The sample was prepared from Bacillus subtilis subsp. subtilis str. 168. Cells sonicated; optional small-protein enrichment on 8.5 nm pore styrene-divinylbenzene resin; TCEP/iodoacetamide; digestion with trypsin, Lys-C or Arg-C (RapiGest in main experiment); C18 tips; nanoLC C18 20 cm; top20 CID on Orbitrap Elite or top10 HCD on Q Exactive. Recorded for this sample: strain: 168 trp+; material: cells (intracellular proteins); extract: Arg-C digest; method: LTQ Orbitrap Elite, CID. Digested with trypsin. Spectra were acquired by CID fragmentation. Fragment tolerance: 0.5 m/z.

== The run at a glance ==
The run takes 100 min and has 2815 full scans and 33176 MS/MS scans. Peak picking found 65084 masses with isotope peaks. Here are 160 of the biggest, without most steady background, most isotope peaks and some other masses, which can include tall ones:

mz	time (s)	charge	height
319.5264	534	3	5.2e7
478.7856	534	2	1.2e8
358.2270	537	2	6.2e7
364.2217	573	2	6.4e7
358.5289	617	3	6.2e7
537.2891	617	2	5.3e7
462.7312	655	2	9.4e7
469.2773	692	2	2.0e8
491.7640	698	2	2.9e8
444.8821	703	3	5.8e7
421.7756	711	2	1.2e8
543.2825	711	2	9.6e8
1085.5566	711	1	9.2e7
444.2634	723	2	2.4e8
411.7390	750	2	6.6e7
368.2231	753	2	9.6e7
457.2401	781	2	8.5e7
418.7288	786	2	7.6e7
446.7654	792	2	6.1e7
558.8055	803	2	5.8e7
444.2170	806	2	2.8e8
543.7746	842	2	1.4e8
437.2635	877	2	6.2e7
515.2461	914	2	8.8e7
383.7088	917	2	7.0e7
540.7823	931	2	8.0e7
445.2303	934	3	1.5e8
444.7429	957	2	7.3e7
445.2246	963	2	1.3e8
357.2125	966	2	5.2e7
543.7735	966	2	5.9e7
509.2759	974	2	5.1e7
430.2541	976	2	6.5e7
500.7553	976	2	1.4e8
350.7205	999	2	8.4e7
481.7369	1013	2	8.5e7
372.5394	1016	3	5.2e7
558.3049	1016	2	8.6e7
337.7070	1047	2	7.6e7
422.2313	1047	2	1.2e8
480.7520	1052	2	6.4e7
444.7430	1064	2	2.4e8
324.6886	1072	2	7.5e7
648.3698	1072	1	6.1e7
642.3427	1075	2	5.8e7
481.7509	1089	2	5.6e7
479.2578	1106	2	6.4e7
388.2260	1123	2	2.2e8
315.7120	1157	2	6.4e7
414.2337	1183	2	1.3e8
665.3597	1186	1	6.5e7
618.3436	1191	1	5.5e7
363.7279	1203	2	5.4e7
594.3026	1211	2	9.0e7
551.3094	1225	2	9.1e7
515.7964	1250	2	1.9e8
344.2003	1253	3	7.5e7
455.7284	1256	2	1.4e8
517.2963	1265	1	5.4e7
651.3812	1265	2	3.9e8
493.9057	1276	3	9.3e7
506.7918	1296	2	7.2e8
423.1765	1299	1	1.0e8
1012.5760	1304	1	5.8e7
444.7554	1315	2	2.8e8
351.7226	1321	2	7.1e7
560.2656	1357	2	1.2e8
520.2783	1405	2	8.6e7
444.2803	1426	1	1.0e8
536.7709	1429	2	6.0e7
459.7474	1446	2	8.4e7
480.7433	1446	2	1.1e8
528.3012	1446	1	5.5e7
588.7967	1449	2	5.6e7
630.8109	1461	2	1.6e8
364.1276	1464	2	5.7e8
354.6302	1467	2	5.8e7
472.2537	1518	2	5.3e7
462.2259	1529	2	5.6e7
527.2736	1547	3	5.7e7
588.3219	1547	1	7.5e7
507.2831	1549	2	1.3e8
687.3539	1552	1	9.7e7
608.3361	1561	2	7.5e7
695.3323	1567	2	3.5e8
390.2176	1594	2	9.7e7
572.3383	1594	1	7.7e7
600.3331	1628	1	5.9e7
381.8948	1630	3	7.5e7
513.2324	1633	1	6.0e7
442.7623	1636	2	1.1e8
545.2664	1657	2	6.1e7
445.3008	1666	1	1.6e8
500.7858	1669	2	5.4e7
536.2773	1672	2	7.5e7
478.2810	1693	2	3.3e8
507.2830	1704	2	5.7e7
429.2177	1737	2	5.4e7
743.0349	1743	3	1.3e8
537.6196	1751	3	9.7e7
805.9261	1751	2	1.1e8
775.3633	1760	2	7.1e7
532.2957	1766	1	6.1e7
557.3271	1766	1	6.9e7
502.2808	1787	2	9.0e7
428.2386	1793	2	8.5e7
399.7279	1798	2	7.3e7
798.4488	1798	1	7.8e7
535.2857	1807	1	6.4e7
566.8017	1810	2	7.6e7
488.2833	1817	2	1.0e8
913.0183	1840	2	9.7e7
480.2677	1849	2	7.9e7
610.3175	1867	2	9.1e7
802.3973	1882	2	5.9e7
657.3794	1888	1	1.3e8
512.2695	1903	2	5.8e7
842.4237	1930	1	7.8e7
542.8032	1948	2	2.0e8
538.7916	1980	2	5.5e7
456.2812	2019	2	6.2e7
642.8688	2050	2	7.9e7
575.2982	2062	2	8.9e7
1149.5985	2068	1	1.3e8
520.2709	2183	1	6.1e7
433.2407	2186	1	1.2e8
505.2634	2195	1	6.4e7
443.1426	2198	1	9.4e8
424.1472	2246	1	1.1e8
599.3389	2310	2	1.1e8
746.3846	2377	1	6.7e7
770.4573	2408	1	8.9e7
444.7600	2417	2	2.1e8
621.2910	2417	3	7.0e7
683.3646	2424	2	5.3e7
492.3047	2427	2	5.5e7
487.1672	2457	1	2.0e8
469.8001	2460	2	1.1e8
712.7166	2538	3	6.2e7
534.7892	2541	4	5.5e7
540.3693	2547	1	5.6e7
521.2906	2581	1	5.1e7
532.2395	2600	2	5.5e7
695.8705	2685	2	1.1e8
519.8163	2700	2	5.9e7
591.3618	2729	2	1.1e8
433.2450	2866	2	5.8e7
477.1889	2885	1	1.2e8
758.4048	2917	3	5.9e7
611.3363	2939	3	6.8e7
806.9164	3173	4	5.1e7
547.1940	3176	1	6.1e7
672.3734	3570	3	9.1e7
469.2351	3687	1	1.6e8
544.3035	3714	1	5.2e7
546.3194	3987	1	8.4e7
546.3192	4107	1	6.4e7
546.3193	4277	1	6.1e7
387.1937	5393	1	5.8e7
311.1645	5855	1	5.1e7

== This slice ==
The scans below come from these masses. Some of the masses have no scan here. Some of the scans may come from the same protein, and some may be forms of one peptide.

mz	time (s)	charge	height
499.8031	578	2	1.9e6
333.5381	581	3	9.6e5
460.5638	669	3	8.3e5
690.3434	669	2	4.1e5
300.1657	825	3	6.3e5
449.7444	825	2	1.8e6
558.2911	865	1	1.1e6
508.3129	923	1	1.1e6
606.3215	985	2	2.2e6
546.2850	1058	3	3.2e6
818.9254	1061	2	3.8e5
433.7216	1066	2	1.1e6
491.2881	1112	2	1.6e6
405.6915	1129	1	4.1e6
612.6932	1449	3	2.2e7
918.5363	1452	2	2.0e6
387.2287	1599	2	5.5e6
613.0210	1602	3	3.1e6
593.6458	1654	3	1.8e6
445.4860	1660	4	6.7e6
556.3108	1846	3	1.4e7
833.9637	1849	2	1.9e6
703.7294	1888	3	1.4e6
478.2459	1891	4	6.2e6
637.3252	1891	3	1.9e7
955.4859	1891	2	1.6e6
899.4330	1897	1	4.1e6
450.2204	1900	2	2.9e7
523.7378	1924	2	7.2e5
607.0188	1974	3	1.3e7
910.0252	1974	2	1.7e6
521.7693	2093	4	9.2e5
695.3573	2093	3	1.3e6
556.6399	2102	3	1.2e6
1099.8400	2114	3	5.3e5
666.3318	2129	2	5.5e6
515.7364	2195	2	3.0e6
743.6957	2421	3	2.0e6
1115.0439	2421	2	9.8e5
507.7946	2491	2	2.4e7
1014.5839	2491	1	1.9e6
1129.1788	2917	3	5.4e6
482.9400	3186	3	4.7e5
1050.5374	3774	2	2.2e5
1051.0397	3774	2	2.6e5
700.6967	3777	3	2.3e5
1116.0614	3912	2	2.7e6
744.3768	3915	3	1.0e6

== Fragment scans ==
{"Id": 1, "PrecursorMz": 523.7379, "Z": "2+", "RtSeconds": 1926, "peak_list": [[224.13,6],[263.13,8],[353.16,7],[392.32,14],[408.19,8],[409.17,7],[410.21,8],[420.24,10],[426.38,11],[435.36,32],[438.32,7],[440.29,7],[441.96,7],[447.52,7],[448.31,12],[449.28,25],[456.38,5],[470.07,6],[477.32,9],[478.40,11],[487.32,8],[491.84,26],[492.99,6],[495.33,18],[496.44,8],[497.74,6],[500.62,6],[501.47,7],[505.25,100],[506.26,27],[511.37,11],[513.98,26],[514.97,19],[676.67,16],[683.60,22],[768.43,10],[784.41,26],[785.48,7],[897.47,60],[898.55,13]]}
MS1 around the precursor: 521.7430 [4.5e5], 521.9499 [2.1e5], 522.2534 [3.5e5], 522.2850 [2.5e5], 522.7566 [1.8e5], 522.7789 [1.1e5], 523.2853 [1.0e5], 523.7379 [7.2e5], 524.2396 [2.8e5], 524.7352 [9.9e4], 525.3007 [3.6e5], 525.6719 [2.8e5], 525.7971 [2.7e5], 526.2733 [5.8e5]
Proposed sequence: M[Oxidation]MEKTFIM
P(correct): 75%
Could also be: MM[Oxidation]EKTFIM (confidence 25%)
Annotation under the best match: 897.47 b7; 784.41 b6; 449.28 b7^2; 392.32 y3-18; 898.55 b7 M+1; 511.37 y4; 768.43 y6; 408.19 b3; 263.13 y2; 410.21 y3; 785.48 b6 M+1

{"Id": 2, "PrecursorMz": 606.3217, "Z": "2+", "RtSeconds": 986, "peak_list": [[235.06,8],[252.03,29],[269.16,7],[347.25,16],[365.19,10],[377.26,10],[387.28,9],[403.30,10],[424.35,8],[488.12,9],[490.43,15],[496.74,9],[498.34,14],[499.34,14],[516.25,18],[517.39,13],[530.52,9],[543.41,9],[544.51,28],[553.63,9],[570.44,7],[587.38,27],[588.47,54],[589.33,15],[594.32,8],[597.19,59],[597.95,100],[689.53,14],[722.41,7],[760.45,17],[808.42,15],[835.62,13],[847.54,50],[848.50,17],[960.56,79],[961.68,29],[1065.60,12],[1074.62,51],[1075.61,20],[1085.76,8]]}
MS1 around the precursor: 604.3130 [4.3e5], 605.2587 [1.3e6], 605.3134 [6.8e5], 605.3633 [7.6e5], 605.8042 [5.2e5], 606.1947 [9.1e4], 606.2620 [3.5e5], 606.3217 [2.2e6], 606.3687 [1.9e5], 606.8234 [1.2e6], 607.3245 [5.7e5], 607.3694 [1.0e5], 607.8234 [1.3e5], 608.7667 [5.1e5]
Proposed sequence: HNLSAAQLTEK
P(correct): 99%
Annotation: 960.56 y9; 597.19 precursor-18^2; 1074.62 y10; 847.54 y8; 252.03 b2; 961.68 y9 M+1; 1075.61 y10 M+1; 848.50 y8 M+1; 760.45 y7; 347.25 b3-18; 490.43 y4; 689.53 y6; 835.62 b8; 1065.60 b10; 365.19 b3; 377.26 y3; 594.32 b6; 235.06 b2-17; 722.41 b7

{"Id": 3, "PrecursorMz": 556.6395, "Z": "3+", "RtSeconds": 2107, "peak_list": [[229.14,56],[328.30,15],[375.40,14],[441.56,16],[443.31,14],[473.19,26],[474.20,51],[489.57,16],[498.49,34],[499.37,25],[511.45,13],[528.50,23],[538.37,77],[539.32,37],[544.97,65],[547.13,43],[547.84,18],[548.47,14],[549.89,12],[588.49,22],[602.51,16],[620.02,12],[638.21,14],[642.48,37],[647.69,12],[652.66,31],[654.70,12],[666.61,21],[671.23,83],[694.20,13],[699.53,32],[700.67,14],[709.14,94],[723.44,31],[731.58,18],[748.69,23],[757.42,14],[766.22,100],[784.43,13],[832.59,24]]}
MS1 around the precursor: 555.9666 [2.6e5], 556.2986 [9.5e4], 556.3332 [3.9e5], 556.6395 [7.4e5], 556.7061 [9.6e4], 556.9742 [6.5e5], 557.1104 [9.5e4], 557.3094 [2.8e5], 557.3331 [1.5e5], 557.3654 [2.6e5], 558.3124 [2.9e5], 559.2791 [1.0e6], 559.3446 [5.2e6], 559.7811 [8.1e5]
Proposed sequence: HNLSAAQ[Deamidated]LTEKVLSR
P(correct): 85%
Could also be: HN[Deamidated]LSAAQLTEKVLSR (confidence 10%)
Annotation under the best match: 766.22 y14^2; 709.14 y13^2; 474.20 y4; 652.66 y12^2; 723.44 b7; 473.19 y13^3 or y8^2; 832.59 y7; 731.58 y6; 602.51 y5; 375.40 y3; 647.69 b12^2

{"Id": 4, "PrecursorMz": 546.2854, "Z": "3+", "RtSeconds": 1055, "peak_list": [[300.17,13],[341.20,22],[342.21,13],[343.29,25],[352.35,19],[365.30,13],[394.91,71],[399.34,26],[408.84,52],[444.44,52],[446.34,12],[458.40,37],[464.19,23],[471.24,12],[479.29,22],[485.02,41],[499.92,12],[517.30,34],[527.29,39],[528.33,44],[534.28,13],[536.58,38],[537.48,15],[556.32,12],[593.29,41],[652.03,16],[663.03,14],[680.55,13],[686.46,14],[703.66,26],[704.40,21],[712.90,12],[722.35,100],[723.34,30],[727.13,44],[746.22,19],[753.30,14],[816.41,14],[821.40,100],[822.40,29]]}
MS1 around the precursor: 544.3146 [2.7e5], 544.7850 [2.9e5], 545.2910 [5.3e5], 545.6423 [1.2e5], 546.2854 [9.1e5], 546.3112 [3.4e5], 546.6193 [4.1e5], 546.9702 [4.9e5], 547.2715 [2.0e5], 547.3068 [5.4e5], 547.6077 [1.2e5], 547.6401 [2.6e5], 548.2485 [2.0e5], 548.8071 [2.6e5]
Proposed sequence: SPKDKFIVEEESTK
P(correct): 99%
Annotation: 821.40 y7; 722.35 y6; 408.84 b7^2; 727.13 y12^2; 485.02 y12^3; 593.29 y5; 458.40 b8^2; 517.30 y13^3; 723.34 y6 M+1; 822.40 y7 M+1; 464.19 y4; 352.35 b6^2; 746.22 b13^2; 652.03 b11^2; 663.03 y11^2; 686.46 b12-18^2 or b6-17; 816.41 b7; 556.32 b5

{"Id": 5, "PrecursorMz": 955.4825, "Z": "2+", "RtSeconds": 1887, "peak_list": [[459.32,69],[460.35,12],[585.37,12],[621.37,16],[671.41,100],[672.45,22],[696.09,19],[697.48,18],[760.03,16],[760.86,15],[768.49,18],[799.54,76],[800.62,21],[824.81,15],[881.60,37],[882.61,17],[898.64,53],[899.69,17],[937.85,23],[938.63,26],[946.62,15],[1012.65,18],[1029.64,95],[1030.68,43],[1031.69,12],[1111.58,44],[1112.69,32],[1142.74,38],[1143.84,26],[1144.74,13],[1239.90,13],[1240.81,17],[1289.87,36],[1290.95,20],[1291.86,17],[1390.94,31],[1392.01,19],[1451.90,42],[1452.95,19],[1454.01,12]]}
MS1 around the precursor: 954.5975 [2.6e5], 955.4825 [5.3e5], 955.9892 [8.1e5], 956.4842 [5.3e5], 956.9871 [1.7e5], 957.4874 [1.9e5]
Proposed sequence: MMEKTFIMVKPDGVQR
P(correct): 99%
Annotation: 671.41 y6; 1029.64 y9; 799.54 y7; 459.32 y4; 898.64 y8; 1111.58 b9; 1030.68 y9 M+1; 1451.90 b12; 1142.74 y10; 881.60 b7; 1289.87 y11; 1112.69 b9 M+1; 1390.94 y12; 1143.84 y10 M+1; 672.45 y6 M+1; 800.62 y7 M+1; 1290.95 y11 M+1; 1452.95 b12 M+1; 696.09 y12^2; 1392.01 y12 M+1; 1012.65 b8; 768.49 b6; 899.69 y8 M+1; 882.61 b7 M+1; 760.03 y13^2; 621.37 b5; 824.81 y14^2; 946.62 precursor-18^2; 1239.90 b10; 460.35 y4 M+1

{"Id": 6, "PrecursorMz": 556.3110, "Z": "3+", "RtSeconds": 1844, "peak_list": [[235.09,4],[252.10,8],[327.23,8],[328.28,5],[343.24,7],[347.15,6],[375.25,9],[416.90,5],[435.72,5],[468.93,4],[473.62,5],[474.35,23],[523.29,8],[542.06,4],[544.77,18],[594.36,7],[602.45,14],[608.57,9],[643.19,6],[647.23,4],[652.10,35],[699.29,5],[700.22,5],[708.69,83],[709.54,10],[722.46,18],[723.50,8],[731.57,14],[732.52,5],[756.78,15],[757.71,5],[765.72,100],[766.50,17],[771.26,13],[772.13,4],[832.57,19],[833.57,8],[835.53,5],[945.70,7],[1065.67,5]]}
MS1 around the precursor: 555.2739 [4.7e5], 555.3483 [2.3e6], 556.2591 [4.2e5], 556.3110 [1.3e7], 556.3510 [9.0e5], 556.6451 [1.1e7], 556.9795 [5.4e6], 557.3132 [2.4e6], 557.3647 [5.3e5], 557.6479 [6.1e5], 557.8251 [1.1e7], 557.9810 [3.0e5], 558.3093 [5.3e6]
Relative to scan 3, the neutral mass is about 0.99 Da lighter. Recurring here: scan 3's y3, y4, y5, y6, y7 and y13^2.
Proposed sequence: HNLSAAQLTEKVLSR
P(correct): 99%
Annotation: 765.72 y14^2; 708.69 y13^2; 652.10 y12^2; 474.35 y4; 832.57 y7; 722.46 b7; 602.45 y5; 731.57 y6; 608.57 y11^2; 375.25 y3; 723.50 b7 M+1; 833.57 y7 M+1; 523.29 b5; 252.10 b2; 945.70 y8; 594.36 b6; 347.15 b3-18; 732.52 y6 M+1; 835.53 b8; 416.90 y7^2; 1065.67 b10; 473.62 y8^2; 468.93 b9^2; 235.09 b2-17

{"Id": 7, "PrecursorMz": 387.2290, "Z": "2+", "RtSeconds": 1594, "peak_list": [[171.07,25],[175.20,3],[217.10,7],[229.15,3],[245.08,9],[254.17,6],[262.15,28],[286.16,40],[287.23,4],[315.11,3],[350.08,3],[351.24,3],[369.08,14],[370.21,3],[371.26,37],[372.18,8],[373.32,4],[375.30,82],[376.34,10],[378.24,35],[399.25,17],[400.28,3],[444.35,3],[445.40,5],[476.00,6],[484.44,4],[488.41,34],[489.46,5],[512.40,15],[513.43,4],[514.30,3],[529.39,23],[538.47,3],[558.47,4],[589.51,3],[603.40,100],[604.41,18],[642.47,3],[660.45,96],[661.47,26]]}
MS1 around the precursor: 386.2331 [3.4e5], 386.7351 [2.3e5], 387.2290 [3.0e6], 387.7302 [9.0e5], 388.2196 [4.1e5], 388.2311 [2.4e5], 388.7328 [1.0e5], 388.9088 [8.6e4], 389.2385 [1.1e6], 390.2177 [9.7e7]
Proposed sequence: IGDILSR
P(correct): 75%
Could also be: LGDIISR (confidence 20%)
Annotation under the best match: 603.40 y5; 660.45 y6; 375.30 y3; 286.16 b3; 378.24 precursor-18^2; 488.41 y4; 262.15 y2; 661.47 y6 M+1; 171.07 b2; 604.41 y5 M+1; 399.25 b4; 512.40 b5; 376.34 y3 M+1; 245.08 y2-17 or y4^2; 489.46 y4 M+1; 513.43 b5 M+1; 400.28 b4 M+1; 175.20 y1; 642.47 y6-18

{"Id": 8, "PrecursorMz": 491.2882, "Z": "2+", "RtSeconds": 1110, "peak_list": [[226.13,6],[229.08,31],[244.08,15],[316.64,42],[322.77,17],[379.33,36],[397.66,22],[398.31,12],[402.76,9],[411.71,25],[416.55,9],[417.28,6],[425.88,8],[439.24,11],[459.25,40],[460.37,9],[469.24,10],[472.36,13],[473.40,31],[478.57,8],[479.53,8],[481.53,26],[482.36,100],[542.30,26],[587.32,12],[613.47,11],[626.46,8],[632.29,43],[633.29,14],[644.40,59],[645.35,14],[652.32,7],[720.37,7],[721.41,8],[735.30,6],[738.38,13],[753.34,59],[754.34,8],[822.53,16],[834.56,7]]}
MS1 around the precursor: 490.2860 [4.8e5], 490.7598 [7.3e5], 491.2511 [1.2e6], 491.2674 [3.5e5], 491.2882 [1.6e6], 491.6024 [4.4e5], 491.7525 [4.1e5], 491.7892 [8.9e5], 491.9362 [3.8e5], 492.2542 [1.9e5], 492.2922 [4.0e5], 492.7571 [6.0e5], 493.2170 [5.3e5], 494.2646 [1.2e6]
Proposed sequence: [Gln->pyro-Glu]-QLIGKTNPK
P(correct): 99%
Annotation: 482.36 precursor-18^2; 644.40 y6; 459.25 y4; 379.33 y7^2; 322.77 y6^2; 244.08 y2; 645.35 y6 M+1; 738.38 b7; 587.32 y5; 460.37 y4 M+1; 721.41 b7-17; 720.37 b7-18; 226.13 y2-18

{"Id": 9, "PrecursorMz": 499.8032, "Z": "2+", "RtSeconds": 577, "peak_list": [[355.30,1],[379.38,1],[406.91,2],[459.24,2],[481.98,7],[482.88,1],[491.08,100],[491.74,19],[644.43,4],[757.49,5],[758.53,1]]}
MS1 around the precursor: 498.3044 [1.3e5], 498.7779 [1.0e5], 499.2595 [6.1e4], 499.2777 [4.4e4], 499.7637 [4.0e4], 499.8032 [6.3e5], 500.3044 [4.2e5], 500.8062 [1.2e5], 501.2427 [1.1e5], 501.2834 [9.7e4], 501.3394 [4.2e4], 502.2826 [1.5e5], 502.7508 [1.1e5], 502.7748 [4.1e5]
Proposed sequence: QLIGKTNPK
P(correct): 90%
Annotation: 491.08 precursor-18^2; 491.74 precursor-17^2; 757.49 y7; 644.43 y6; 758.53 y7 M+1; 355.30 b3

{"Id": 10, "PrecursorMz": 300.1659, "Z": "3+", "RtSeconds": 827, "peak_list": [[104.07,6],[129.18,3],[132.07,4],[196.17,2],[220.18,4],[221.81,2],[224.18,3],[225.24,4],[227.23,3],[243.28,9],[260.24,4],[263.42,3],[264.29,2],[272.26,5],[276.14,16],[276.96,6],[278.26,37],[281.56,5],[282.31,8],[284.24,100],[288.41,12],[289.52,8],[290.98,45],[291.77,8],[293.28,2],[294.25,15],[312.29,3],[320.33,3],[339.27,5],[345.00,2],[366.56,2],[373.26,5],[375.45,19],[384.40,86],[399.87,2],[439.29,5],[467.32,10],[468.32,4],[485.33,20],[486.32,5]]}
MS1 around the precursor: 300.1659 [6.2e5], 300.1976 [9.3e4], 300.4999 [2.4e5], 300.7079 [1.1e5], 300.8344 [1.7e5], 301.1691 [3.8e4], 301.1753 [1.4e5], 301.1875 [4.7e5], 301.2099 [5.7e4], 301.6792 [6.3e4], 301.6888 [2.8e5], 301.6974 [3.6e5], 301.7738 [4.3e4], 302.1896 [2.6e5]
Proposed sequence: MKLSYTR
P(correct): 95%
Annotation: 384.40 y6^2; 375.45 y6-18^2; 276.14 y2; 294.25 precursor-18^3; 243.28 b2-17; 439.29 y3; 373.26 b3; 260.24 b2; 320.33 y5^2

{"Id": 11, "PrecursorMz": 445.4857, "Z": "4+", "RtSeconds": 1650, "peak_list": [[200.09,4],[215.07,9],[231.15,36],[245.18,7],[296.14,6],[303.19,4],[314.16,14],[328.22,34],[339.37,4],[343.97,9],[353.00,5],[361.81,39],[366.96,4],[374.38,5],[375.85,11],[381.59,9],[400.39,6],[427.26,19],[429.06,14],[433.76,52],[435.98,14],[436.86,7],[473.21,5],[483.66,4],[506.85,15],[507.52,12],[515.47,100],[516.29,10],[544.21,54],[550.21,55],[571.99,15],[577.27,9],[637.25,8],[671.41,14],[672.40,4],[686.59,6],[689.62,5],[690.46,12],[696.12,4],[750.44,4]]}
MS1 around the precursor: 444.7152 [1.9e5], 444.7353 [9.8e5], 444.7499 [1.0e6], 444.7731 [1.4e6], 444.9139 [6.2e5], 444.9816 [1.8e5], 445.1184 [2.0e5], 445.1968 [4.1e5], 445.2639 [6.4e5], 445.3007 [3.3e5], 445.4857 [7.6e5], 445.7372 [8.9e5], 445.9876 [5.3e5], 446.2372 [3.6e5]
Relative to scan 5, the neutral mass is about 131.04 Da lighter. The peaks in common include scan 5's y6 and y12^2. Moved by the same mass: that scan's b6 to 637.25 (b5 here), b7 to 750.44 (b6 here).
Proposed sequence: MEKTFIMVKPDGVQR
P(correct): 99%
Annotation: 515.47 y9^2; 550.21 y14^3; 571.99 y10^2; 671.41 y6; 375.85 b6^2 or y10-18^3; 343.97 y9^3; 381.59 y10^3; 637.25 b5; 400.39 y7^2; 473.21 b4-17; 689.62 b12^2; 672.40 y6 M+1; 303.19 y2; 750.44 b6; 696.12 y12^2

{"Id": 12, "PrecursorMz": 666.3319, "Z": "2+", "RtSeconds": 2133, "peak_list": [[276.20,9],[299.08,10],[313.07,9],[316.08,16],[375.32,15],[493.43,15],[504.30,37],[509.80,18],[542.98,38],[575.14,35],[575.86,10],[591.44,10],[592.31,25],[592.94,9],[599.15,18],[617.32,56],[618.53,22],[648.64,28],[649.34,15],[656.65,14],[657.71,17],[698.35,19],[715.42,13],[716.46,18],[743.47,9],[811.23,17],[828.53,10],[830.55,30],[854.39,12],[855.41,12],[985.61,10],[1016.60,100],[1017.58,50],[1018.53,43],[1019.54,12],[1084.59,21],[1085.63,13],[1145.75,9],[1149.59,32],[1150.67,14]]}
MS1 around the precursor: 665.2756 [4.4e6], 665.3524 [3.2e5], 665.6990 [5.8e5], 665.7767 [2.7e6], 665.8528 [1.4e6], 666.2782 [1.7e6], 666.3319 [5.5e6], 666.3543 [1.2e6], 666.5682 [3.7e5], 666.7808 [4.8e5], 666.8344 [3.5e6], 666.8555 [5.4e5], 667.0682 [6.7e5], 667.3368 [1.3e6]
Proposed sequence: WEGENVIEVTR
P(correct): 99%
Annotation: 1016.60 y9; 617.32 y5; 1017.58 y9 M+1; 504.30 y4; 830.55 y7; 698.35 b6-17 or y6-18; 716.46 y6; 599.15 b5-17; 316.08 b2; 375.32 y3; 715.42 b6; 828.53 b7; 1145.75 y10; 276.20 y2

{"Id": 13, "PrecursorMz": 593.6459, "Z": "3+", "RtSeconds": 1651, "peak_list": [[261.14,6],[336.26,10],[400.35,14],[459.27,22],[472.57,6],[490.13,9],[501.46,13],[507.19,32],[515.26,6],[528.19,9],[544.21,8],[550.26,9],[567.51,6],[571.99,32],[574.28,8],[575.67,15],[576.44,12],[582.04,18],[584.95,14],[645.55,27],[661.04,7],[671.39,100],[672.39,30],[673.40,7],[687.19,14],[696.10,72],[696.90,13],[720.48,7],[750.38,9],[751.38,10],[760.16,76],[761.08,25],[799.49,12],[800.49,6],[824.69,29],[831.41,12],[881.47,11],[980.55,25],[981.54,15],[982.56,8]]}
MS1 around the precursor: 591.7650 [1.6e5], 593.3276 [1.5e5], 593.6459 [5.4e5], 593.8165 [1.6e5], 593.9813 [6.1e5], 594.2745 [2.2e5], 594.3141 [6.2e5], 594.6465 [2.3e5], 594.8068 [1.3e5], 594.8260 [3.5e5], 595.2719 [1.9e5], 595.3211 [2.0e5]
Same neutral mass as scan 11, in a different charge state and at about the same time. Recurring here: that scan's b6, y6, y7^2, y9^2, y10^2, y12^2 and y14^3.
Proposed sequence: MEKTFIMVKPDGVQR
P(correct): 99%
Annotation: 671.39 y6; 760.16 y13^2; 696.10 y12^2; 507.19 y13^3; 571.99 y10^2; 672.39 y6 M+1; 824.69 y14^2; 645.55 y11^2; 980.55 b8; 459.27 y4; 981.54 b8 M+1; 400.35 y7^2; 799.49 y7; 881.47 b7; 336.26 y6^2; 750.38 b6; 550.26 y14^3; 574.28 y5; 661.04 b11^2; 515.26 y9^2; 261.14 b2; 800.49 y7 M+1

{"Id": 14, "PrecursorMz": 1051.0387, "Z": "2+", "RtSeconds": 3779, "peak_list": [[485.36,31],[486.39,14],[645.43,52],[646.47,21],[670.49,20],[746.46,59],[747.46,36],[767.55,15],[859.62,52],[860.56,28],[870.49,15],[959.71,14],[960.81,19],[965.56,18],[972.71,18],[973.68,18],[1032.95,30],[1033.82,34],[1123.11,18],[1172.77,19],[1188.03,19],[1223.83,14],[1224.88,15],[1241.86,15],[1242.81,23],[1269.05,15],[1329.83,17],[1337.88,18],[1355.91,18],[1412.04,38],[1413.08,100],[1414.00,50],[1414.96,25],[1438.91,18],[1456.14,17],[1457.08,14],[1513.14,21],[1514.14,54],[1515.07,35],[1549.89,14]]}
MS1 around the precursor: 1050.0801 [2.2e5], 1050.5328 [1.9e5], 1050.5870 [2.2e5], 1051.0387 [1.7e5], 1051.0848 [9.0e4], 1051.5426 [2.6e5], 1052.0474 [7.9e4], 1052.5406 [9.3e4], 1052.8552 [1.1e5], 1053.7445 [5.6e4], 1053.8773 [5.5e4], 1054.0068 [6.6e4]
Proposed sequence: NSVDLTADLQ[Deamidated]ALLTC[Carbamidomethyl]PNVR
P(correct): 40%
Could also be: NSVDLTADLQALLTC[Carbamidomethyl]PNVR at M+1 (confidence 20%); N[Deamidated]SVDLTADLQALLTC[Carbamidomethyl]PNVR (confidence 10%)
Annotation under the best match: 746.46 y6; 645.43 y5; 859.62 y7; 747.46 y6 M+1; 485.36 y4; 860.56 y7 M+1; 1242.81 b12; 646.47 y5 M+1; 1172.77 y10; 1355.91 b13; 972.71 y8; 1438.91 b14-18; 1337.88 b13-18; 486.39 y4 M+1

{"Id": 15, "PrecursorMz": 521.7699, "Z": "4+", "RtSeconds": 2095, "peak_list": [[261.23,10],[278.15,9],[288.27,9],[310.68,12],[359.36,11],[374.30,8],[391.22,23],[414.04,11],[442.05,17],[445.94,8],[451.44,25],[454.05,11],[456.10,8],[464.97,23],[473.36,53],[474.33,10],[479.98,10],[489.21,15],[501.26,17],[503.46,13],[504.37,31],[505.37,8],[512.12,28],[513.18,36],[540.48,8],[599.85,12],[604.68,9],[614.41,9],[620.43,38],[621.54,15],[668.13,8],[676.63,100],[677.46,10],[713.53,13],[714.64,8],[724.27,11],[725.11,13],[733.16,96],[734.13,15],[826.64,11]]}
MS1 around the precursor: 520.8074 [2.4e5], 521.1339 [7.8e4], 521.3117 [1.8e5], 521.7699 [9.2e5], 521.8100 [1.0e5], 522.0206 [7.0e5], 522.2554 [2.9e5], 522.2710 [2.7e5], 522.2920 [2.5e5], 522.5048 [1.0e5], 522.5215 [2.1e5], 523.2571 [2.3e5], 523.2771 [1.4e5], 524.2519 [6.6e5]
Proposed sequence: C[Carbamidomethyl]IHLSEEKEPQIFNAIR
P(correct): 90%
Annotation: 676.63 b11^2; 733.16 b12^2; 473.36 y4; 620.43 y5; 489.21 b12^3; 621.54 y5 M+1; 359.36 y3; 479.98 y8^2; 474.33 y4 M+1; 288.27 y2; 604.68 y15^3

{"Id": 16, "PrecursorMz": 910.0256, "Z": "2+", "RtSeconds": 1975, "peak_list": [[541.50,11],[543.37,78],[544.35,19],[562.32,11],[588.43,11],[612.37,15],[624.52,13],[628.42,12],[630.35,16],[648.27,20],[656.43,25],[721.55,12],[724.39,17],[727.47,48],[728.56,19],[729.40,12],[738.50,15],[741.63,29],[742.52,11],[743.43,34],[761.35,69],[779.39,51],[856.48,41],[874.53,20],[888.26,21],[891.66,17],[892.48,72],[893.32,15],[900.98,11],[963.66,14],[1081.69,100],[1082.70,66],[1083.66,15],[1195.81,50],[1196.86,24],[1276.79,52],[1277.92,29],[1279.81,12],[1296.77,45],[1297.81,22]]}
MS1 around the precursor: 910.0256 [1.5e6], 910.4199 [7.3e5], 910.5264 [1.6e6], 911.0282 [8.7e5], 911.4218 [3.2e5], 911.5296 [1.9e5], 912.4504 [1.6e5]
Against scan 8, the neutral mass is about 837.47 Da heavier. The peaks in common include that scan's b7. Moved by the same mass, divided by the ion's charge: that scan's y2 to 1081.69 (y10 here), y4 to 1296.77 (y12 here), y6^2 to 741.63 (y14^2 here).
Proposed sequence: [Gln->pyro-Glu]-QLIGKTNPKEALPGTIR
P(correct): 99%
Annotation: 1081.69 y10; 543.37 y5; 1082.70 y10 M+1; 1276.79 b12; 1195.81 y11; 727.47 y7; 1296.77 y12; 856.48 y8; 1277.92 b12 M+1; 741.63 y14^2; 656.43 y6; 1196.86 y11 M+1; 1297.81 y12 M+1; 544.35 y5 M+1; 728.56 y7 M+1; 738.50 b7; 963.66 b9; 624.52 b6; 721.55 b7-17; 541.50 y10^2; 900.98 precursor-18^2

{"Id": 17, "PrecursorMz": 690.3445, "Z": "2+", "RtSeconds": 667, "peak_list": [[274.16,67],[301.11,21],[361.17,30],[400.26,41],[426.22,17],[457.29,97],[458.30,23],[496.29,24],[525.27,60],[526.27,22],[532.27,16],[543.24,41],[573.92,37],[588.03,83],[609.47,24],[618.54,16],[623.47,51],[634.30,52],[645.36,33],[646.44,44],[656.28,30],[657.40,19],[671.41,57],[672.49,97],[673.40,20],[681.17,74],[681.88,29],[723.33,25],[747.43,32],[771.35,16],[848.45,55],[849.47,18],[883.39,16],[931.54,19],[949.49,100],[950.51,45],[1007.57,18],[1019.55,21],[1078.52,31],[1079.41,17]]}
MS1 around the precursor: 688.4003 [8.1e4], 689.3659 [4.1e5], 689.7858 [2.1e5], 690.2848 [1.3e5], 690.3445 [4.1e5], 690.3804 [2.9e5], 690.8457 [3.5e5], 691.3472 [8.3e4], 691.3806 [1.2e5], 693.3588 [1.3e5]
Proposed sequence: SGTGKTTLSADADR
P(correct): 99%
Annotation: 949.49 y9; 681.17 precursor-18^2; 848.45 y8; 634.30 y6; 950.51 y9 M+1; 747.43 y7; 361.17 y3; 609.47 y12-18^2; 1019.55 b11; 931.54 y9-18; 849.47 y8 M+1; 532.27 b6; 618.54 y12^2

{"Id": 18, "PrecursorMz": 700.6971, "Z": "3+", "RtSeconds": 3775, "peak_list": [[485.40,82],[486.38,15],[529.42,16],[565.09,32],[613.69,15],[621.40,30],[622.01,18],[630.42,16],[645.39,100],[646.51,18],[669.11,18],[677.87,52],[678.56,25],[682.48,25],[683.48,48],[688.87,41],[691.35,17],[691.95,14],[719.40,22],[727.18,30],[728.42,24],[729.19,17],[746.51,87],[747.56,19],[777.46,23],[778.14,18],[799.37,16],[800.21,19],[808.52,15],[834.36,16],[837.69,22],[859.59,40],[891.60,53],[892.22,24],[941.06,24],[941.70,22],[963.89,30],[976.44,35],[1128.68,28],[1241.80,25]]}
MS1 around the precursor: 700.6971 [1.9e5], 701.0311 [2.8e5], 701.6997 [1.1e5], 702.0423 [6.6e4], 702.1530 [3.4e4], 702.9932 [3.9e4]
Proposed sequence: NSVDLTADLQALLTC[Carbamidomethyl]PNVR
P(correct): 90%
Annotation: 645.39 y5; 746.51 y6; 485.40 y4; 677.87 b13^2; 683.48 b7-18; 859.59 y7; 565.09 b11^2; 963.89 b18^2; 621.40 b12^2; 727.18 y13-18^2; 1128.68 b11; 1241.80 b12; 747.56 y6 M+1; 669.11 b13-18^2; 646.51 y5 M+1; 799.37 b8-17 or b15-18^2; 630.42 b6; 529.42 b5; 486.38 y4 M+1; 808.52 b15^2

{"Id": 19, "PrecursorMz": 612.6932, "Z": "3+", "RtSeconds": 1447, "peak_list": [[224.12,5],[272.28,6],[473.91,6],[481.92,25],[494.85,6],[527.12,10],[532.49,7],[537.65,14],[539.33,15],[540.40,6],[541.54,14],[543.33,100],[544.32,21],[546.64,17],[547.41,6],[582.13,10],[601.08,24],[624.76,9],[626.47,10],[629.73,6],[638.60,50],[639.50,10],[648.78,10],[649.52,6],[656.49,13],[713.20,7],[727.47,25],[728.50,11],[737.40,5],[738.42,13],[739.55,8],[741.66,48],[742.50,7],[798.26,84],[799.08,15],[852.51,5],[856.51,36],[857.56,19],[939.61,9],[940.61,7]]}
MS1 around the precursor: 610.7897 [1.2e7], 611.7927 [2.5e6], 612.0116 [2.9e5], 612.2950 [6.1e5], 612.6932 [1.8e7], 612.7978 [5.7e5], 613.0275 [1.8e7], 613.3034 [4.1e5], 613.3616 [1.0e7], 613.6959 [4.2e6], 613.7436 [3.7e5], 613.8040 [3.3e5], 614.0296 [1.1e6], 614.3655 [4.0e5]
Against scan 16, this peptide measures about 17.02 Da heavier. The peaks in common include scan 16's y5, y6, y7, y8, y10^2 and y14^2.
Proposed sequence: QLIGKTNPKEALPGTIR
P(correct): 99%
Annotation: 543.33 y5; 798.26 y15^2; 638.60 b12-18^2; 741.66 y14^2; 856.51 y8; 727.47 y7; 481.92 b9-18^2; 544.32 y5 M+1; 857.56 y8 M+1; 541.54 y10^2; 656.49 y6; 738.42 b7-17; 728.50 y7 M+1; 582.13 b11-18^2; 648.78 y12^2; 739.55 b7-17 M+1; 713.20 y13^2; 494.85 y14^3; 272.28 y5^2; 737.40 b7-18; 852.51 b8

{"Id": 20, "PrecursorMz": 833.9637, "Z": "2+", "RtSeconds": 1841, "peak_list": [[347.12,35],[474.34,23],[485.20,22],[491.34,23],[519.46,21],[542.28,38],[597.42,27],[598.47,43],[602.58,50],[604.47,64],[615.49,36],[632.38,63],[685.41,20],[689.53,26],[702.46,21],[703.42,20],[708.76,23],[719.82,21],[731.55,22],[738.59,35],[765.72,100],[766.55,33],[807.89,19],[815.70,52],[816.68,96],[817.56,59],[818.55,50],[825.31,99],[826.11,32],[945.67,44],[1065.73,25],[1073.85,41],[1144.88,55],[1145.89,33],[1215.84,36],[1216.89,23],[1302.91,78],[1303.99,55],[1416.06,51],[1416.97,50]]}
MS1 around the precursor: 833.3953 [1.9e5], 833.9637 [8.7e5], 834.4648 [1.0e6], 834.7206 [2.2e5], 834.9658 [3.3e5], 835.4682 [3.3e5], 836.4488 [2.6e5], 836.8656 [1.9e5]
The same neutral mass as scan 6, in a different charge state and at about the same time. Recurring here: that scan's b10, y4, y5, y6, y8, y13^2 and y14^2.
Proposed sequence: HNLSAAQLTEKVLSR
P(correct): 99%
Annotation: 765.72 y14^2; 825.31 precursor-18^2; 1302.91 y12; 1303.99 y12 M+1; 1144.88 y10; 1416.06 y13; 602.58 y5; 1416.97 y13 M+1; 945.67 y8; 1073.85 y9; 1215.84 y11; 1145.89 y10 M+1; 597.42 b11^2; 1065.73 b10; 708.76 y13^2; 474.34 y4; 1216.89 y11 M+1; 731.55 y6

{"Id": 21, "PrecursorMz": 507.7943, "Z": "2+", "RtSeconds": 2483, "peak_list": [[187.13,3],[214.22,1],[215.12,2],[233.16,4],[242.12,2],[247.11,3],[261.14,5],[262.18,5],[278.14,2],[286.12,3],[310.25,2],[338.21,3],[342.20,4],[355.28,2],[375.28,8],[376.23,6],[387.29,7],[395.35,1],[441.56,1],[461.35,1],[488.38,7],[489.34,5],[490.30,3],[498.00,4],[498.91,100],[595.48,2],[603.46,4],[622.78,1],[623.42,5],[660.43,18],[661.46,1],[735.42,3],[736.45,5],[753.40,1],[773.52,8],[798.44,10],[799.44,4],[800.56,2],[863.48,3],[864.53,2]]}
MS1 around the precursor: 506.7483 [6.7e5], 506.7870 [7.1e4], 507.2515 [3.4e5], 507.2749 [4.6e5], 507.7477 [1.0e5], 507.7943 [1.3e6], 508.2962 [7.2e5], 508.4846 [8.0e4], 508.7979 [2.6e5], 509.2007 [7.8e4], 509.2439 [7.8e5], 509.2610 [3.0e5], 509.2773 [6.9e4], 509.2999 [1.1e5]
Proposed sequence: QLIGDILSR
P(correct): 90%
Annotation: 498.91 precursor-18^2; 660.43 y6; 773.52 y7; 375.28 y3; 387.29 y7^2; 488.38 y4; 736.45 b7-17; 623.42 b6-17; 262.18 y2; 603.46 y5; 338.21 b3-17; 735.42 b7-18; 355.28 b3; 661.46 y6 M+1; 214.22 a2

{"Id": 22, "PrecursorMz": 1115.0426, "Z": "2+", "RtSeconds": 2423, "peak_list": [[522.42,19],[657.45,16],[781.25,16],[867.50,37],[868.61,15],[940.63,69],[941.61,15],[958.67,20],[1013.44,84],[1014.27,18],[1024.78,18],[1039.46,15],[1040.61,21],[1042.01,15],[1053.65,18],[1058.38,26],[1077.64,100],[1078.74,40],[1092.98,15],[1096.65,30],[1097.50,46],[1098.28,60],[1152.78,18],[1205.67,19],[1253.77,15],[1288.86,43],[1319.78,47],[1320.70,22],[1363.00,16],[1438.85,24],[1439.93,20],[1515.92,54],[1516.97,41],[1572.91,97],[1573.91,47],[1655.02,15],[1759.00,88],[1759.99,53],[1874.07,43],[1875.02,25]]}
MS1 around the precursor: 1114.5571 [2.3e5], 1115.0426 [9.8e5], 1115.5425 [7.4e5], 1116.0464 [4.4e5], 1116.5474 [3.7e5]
Proposed sequence: NKIDWGPVNQPISEEAFER
P(correct): 99%
Annotation: 1077.64 y9; 1572.91 y14; 1759.00 y15; 1515.92 y13; 1759.99 y15 M+1; 1319.78 y11; 1573.91 y14 M+1; 1874.07 y16; 1516.97 y13 M+1; 1078.74 y9 M+1; 867.50 y7; 1058.38 y18^2; 1875.02 y16 M+1; 1320.70 y11 M+1; 1205.67 y10; 522.42 y4; 1024.78 b9; 1152.78 b10; 657.45 b5; 1363.00 b12; 868.61 y7 M+1

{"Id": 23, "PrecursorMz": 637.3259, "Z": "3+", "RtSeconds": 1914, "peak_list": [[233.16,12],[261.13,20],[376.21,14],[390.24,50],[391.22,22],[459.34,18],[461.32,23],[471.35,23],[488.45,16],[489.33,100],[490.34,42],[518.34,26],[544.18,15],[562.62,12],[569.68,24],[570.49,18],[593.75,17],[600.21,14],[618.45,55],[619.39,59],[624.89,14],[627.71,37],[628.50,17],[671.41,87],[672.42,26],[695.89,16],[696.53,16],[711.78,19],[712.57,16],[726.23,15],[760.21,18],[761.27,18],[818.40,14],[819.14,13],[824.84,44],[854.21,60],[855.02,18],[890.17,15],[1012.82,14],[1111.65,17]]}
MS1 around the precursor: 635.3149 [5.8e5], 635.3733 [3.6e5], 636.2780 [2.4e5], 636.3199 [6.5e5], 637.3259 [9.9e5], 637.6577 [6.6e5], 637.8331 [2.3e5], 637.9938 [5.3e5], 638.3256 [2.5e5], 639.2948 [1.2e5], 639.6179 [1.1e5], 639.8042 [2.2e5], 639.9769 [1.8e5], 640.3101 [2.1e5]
The same neutral mass as scan 5, in a different charge state and at about the same time. The peaks in common include scan 5's b9, y4, y6, y12^2, y13^2 and y14^2.
Proposed sequence: MMEKTFIMVKPDGVQR
P(correct): 99%
Annotation: 671.41 y6; 824.84 y14^2; 672.42 y6 M+1; 760.21 y13^2; 459.34 y4; 593.75 y15^3; 1111.65 b9; 695.89 y12^2; 726.23 b12^2; 890.17 y15^2

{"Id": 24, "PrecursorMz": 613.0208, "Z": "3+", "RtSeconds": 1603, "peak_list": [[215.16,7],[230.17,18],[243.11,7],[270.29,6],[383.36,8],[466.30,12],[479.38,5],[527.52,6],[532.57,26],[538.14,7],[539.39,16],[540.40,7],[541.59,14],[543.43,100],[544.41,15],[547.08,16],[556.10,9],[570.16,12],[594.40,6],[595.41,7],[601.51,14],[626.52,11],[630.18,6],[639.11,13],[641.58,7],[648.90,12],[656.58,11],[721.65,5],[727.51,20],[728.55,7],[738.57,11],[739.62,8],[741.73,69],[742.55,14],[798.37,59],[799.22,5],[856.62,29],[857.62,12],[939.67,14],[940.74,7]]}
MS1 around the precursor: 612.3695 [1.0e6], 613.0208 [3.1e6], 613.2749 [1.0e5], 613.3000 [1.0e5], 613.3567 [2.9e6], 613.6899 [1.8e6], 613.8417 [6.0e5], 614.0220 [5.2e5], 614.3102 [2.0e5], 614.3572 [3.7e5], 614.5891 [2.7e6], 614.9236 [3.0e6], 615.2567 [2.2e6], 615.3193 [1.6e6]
Compared with scan 19, the neutral mass is about 0.98 Da heavier. Recurring here: scan 19's y5, y6, y7, y8, y10^2, y14^2 and y15^2.
Proposed sequence: QLIGKTN[Deamidated]PKEALPGTIR
P(correct): 75%
Could also be: Q[Deamidated]LIGKTNPKEALPGTIR (confidence 15%)
Annotation under the best match: 543.43 y5; 741.73 y14^2; 798.37 y15^2; 856.62 y8; 532.57 y10-18^2; 727.51 y7; 547.08 b10-18^2; 544.41 y5 M+1; 541.59 y10^2; 639.11 b12-18^2; 857.62 y8 M+1; 656.58 y6; 738.57 b7-18; 556.10 b10^2; 641.58 b6; 270.29 y2-18

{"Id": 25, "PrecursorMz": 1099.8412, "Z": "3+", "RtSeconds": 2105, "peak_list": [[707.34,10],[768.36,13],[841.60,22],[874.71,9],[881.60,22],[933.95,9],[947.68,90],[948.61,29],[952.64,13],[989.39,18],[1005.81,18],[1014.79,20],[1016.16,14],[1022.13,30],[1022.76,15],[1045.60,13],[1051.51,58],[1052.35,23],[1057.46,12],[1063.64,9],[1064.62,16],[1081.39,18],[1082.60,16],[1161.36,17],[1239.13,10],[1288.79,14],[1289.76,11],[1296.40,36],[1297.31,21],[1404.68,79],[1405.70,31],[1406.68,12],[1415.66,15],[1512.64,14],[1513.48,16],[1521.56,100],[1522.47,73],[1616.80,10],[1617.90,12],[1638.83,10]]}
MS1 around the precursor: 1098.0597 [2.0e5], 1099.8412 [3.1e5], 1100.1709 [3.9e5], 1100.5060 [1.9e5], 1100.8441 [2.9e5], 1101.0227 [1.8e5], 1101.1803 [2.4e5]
Proposed sequence: not identified

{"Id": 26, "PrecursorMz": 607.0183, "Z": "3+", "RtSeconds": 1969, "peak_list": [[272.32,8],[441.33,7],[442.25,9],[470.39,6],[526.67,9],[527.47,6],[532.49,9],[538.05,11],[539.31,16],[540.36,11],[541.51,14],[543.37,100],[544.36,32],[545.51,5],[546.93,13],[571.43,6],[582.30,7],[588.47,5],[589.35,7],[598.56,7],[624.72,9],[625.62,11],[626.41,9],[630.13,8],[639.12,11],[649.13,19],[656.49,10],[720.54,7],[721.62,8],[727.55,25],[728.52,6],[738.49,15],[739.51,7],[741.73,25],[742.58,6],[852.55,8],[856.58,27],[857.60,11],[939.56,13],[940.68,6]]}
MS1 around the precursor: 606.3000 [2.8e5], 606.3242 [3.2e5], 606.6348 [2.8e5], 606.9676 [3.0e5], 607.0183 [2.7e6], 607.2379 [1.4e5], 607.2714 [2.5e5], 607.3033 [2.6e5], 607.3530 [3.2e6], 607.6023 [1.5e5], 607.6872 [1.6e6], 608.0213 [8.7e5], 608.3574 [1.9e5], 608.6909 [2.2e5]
The same neutral mass as scan 16, in a different charge state and at about the same time. Shared peaks include scan 16's b7, y5, y6, y7, y8, y10^2 and y14^2.
Proposed sequence: [Gln->pyro-Glu]-QLIGKTNPKEALPGTIR
P(correct): 99%
Annotation: 543.37 y5; 544.36 y5 M+1; 856.58 y8; 741.73 y14^2; 727.55 y7; 649.13 y12^2; 738.49 b7; 541.51 y10^2; 546.93 b10^2; 639.12 b12^2; 538.05 b10-18^2; 857.60 y8 M+1; 656.49 y6; 532.49 y10-18^2 or y15^3; 630.13 b12-18^2; 272.32 y5^2; 720.54 b7-18; 739.51 b7 M+1; 598.56 y11^2; 582.30 b11^2; 728.52 y7 M+1

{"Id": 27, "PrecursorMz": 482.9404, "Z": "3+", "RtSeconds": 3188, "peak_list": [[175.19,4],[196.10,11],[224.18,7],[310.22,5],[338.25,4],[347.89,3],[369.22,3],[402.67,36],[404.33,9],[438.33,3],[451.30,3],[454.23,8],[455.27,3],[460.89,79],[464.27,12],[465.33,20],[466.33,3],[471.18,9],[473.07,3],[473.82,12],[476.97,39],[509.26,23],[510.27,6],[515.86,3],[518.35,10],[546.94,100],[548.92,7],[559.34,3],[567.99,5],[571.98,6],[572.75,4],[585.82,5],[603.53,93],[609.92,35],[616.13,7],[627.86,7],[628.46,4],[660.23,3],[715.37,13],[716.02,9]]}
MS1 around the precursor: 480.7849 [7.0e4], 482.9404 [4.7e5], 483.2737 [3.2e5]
Proposed sequence: QLIGDILSRFER
P(correct): 99%
Annotation: 546.94 y9^2; 603.53 y10^2; 460.89 y7^2; 476.97 precursor-18^3; 402.67 y10^3; 509.26 b5-18 or y8-18^2; 518.35 y8^2; 404.33 y6^2; 224.18 b2-18; 338.25 b3-17; 175.19 y1; 451.30 y3

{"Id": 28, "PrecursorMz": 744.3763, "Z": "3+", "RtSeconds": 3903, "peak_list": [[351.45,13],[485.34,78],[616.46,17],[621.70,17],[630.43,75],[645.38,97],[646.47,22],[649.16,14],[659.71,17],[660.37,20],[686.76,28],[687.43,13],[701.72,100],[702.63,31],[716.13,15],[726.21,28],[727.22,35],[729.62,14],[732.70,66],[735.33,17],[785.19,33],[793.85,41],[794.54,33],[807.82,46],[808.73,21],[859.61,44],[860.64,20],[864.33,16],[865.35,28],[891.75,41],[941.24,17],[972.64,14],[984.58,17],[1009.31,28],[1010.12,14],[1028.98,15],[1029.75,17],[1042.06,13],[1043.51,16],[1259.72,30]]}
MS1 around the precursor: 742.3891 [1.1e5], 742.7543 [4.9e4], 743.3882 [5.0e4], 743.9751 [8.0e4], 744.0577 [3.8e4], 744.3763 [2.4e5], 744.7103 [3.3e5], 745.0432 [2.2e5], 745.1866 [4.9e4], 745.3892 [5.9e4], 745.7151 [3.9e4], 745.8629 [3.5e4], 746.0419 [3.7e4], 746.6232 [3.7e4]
Compared with scan 18, this peptide measures about 131.04 Da heavier. Recurring here: that scan's y4, y5 and y7. Moved by the same mass, divided by the ion's charge: scan 18's b5 to 660.37 (b6 here), b11 to 1259.72 (b12 here), b11^2 to 630.43 (b12^2 here), b12^2 to 686.76 (b13^2 here), b18^2 to 1028.98 (b19^2 here).
Proposed sequence: MNSVDLTADLQALLTC[Carbamidomethyl]PNVR
P(correct): 90%
Annotation: 645.38 y5; 485.34 y4; 630.43 b12^2; 859.61 y7; 793.85 b15^2; 785.19 b15-18^2; 1259.72 b12; 686.76 b13^2; 646.47 y5 M+1; 860.64 y7 M+1; 660.37 b6; 984.58 y18-18^2; 941.24 y17-18^2; 1043.51 y9 or b10-17; 1028.98 b19^2; 972.64 y8

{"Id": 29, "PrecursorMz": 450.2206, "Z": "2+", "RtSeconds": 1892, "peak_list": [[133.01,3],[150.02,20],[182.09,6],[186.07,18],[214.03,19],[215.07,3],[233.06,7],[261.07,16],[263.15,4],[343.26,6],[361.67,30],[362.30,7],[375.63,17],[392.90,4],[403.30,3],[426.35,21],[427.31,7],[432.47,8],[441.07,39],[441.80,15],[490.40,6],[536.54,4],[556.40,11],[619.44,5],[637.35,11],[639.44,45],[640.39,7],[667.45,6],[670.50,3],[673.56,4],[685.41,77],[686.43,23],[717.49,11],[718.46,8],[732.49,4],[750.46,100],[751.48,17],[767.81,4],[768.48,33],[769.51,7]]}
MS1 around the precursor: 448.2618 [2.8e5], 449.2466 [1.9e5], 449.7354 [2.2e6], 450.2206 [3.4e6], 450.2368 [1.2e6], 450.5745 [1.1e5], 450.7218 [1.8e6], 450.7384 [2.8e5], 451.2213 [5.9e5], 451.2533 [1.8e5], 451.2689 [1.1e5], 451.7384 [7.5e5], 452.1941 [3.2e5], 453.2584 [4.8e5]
Proposed sequence: MEKTFIM
P(correct): 98%
Annotation: 750.46 b6; 639.44 y5; 441.07 precursor-18^2; 768.48 y6; 150.02 y1; 751.48 b6 M+1; 261.07 b2; 637.35 b5; 233.06 a2; 769.51 y6 M+1; 640.39 y5 M+1; 490.40 b4; 619.44 b5-18; 263.15 y2; 732.49 b6-18

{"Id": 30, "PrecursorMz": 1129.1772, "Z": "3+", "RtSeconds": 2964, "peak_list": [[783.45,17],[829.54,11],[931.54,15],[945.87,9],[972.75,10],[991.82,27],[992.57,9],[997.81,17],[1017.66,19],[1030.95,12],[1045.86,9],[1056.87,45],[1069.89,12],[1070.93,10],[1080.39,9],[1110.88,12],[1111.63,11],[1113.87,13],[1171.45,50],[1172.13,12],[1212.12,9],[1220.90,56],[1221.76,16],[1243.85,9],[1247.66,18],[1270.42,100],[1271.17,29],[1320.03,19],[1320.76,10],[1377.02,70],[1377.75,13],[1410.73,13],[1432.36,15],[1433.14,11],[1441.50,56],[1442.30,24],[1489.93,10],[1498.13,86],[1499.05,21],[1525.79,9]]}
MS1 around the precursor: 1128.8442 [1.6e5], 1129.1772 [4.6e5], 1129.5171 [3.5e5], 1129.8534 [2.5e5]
Proposed sequence: FGSVLENVVVDEDTREAN[Deamidated]YDDSFYTENTR
P(correct): 85%
Annotation: 1270.42 y21^2; 1498.13 y25^2; 1377.02 y23^2; 1441.50 y24^2; 1220.90 y20^2; 1171.45 y19^2; 1017.66 y8; 1247.66 y10; 783.45 y6; 1410.73 y11; 829.54 b8-17; 1080.39 y28^3; 1525.79 y12

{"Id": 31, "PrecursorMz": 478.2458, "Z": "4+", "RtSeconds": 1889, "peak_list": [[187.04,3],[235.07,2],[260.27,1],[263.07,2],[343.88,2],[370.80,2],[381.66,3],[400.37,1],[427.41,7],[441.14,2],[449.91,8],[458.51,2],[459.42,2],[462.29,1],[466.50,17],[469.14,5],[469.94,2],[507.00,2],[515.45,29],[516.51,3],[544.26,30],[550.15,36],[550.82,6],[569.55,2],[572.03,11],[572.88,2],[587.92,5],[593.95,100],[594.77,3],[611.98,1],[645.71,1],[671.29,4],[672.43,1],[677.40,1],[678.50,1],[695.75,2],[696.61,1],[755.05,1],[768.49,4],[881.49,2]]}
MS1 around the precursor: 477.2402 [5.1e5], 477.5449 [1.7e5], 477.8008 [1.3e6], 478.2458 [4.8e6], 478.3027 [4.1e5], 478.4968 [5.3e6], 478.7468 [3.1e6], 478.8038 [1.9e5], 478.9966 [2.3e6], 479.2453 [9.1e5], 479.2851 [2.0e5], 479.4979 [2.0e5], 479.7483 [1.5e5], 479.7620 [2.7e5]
Compared with scan 13, the neutral mass is about 131.04 Da heavier. Shared peaks include scan 13's y6, y9^2, y10^2 and y14^3.
Proposed sequence: MMEKTFIMVKPDGVQR
P(correct): 99%
Annotation: 593.95 y15^3; 550.15 y14^3; 544.26 y14-18^3; 515.45 y9^2; 572.03 y10^2; 449.91 y8^2; 671.29 y6; 768.49 b6; 381.66 y10^3; 235.07 a2; 263.07 b2; 672.43 y6 M+1

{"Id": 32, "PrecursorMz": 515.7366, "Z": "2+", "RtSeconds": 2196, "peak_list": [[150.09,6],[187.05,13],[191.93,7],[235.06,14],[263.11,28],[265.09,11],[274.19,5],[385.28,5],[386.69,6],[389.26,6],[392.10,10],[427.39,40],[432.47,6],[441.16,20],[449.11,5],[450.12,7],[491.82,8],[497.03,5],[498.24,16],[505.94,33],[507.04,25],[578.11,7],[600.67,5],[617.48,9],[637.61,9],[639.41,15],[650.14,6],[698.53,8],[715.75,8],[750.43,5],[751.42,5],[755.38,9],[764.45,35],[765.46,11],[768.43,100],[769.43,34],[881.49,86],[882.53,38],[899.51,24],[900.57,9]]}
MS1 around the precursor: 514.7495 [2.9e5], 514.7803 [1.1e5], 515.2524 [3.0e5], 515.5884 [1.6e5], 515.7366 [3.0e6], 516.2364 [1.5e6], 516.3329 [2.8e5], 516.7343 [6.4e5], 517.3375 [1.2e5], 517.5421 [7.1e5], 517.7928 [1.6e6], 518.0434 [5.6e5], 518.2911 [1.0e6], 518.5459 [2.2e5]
Compared with scan 29, the neutral mass is about 131.03 Da heavier. Recurring here: that scan's y1, y5 and y6. Moved by the same mass: that scan's b2 to 392.10 (b3 here), b6 to 881.49 (b7 here).
Proposed sequence: MMEKTFIM
P(correct): 98%
Annotation: 768.43 y6; 881.49 b7; 882.53 b7 M+1; 769.43 y6 M+1; 263.11 b2 or y2; 899.51 y7; 441.16 b7^2 or y7-18^2; 639.41 y5; 235.06 a2; 392.10 b3; 900.57 y7 M+1; 150.09 y1

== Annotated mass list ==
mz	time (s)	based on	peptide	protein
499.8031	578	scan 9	QLIGKTNPK	ndk
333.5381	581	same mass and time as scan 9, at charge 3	QLIGKTNPK	ndk
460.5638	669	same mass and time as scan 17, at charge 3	SGTGKTTLSADADR	pckA
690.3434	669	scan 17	SGTGKTTLSADADR	pckA
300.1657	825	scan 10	MKLSYTR	pckA
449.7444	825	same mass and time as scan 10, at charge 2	MKLSYTR	pckA
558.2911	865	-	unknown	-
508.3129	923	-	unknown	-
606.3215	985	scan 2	HNLSAAQLTEK	pckA
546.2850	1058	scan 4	SPKDKFIVEEESTK	pckA
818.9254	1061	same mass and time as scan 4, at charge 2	SPKDKFIVEEESTK	pckA
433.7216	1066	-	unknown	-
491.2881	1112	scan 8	[Gln->pyro-Glu]-QLIGKTNPK	ndk
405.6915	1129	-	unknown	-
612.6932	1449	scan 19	QLIGKTNPKEALPGTIR	ndk
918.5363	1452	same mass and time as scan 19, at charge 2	QLIGKTNPKEALPGTIR	ndk
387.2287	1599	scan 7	IGDILSR (I or L uncertain)	ndk (or a close relative)
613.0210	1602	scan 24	QLIGKTN[Deamidated]PKEALPGTIR (site uncertain)	ndk
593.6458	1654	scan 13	MEKTFIMVKPDGVQR	ndk
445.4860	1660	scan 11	MEKTFIMVKPDGVQR	ndk
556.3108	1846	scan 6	HNLSAAQLTEKVLSR	pckA
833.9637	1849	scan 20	HNLSAAQLTEKVLSR	pckA
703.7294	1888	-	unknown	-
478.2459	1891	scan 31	MMEKTFIMVKPDGVQR	ndk
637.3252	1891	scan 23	MMEKTFIMVKPDGVQR	ndk
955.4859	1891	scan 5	MMEKTFIMVKPDGVQR	ndk
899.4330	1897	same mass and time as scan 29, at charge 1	MEKTFIM	ndk
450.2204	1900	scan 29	MEKTFIM	ndk
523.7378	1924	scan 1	M[Oxidation]MEKTFIM (site uncertain)	ndk
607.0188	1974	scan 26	[Gln->pyro-Glu]-QLIGKTNPKEALPGTIR	ndk
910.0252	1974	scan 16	[Gln->pyro-Glu]-QLIGKTNPKEALPGTIR	ndk
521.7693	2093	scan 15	C[Carbamidomethyl]IHLSEEKEPQIFNAIR	pckA
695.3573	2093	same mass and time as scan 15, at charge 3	C[Carbamidomethyl]IHLSEEKEPQIFNAIR	pckA
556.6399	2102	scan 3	HNLSAAQ[Deamidated]LTEKVLSR (site uncertain)	pckA
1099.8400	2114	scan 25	unknown	-
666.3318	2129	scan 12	WEGENVIEVTR	ndk
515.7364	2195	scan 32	MMEKTFIM	ndk
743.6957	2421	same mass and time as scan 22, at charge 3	NKIDWGPVNQPISEEAFER	pckA
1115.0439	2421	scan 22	NKIDWGPVNQPISEEAFER	pckA
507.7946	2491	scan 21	QLIGDILSR	ndk
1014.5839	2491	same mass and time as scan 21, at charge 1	QLIGDILSR	ndk
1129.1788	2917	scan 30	FGSVLENVVVDEDTREAN[Deamidated]YDDSFYTENTR	pckA
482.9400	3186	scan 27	QLIGDILSRFER	ndk
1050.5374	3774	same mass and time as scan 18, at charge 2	NSVDLTADLQALLTC[Carbamidomethyl]PNVR	pckA
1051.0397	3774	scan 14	NSVDLTADLQ[Deamidated]ALLTC[Carbamidomethyl]PNVR (only a guess)	pckA, if the peptide is right
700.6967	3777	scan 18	NSVDLTADLQALLTC[Carbamidomethyl]PNVR	pckA
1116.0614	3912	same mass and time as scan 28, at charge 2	MNSVDLTADLQALLTC[Carbamidomethyl]PNVR	pckA
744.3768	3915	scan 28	MNSVDLTADLQALLTC[Carbamidomethyl]PNVR	pckA

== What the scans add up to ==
- Scans 1, 5, 7, 8, 9, 11, 12, 13, 16, 19, 21, 23, 24, 26, 27, 29, 31 and 32: 10 peptides of Nucleoside diphosphate kinase (ndk, P31103). These scans cover residues 1-28 and 76-103 of its 149 residues. 1 of the peptides could also come from a close relative.
- Scans 2, 3, 4, 6, 10, 15, 17, 18, 20, 22, 28 and 30: 10 peptides of Phosphoenolpyruvate carboxykinase (ATP) (pckA, P54418). These scans cover residues 1-35, 57-89, 235-248, 274-319 and 439-445 of its 527 residues. Scan 14 may belong here too.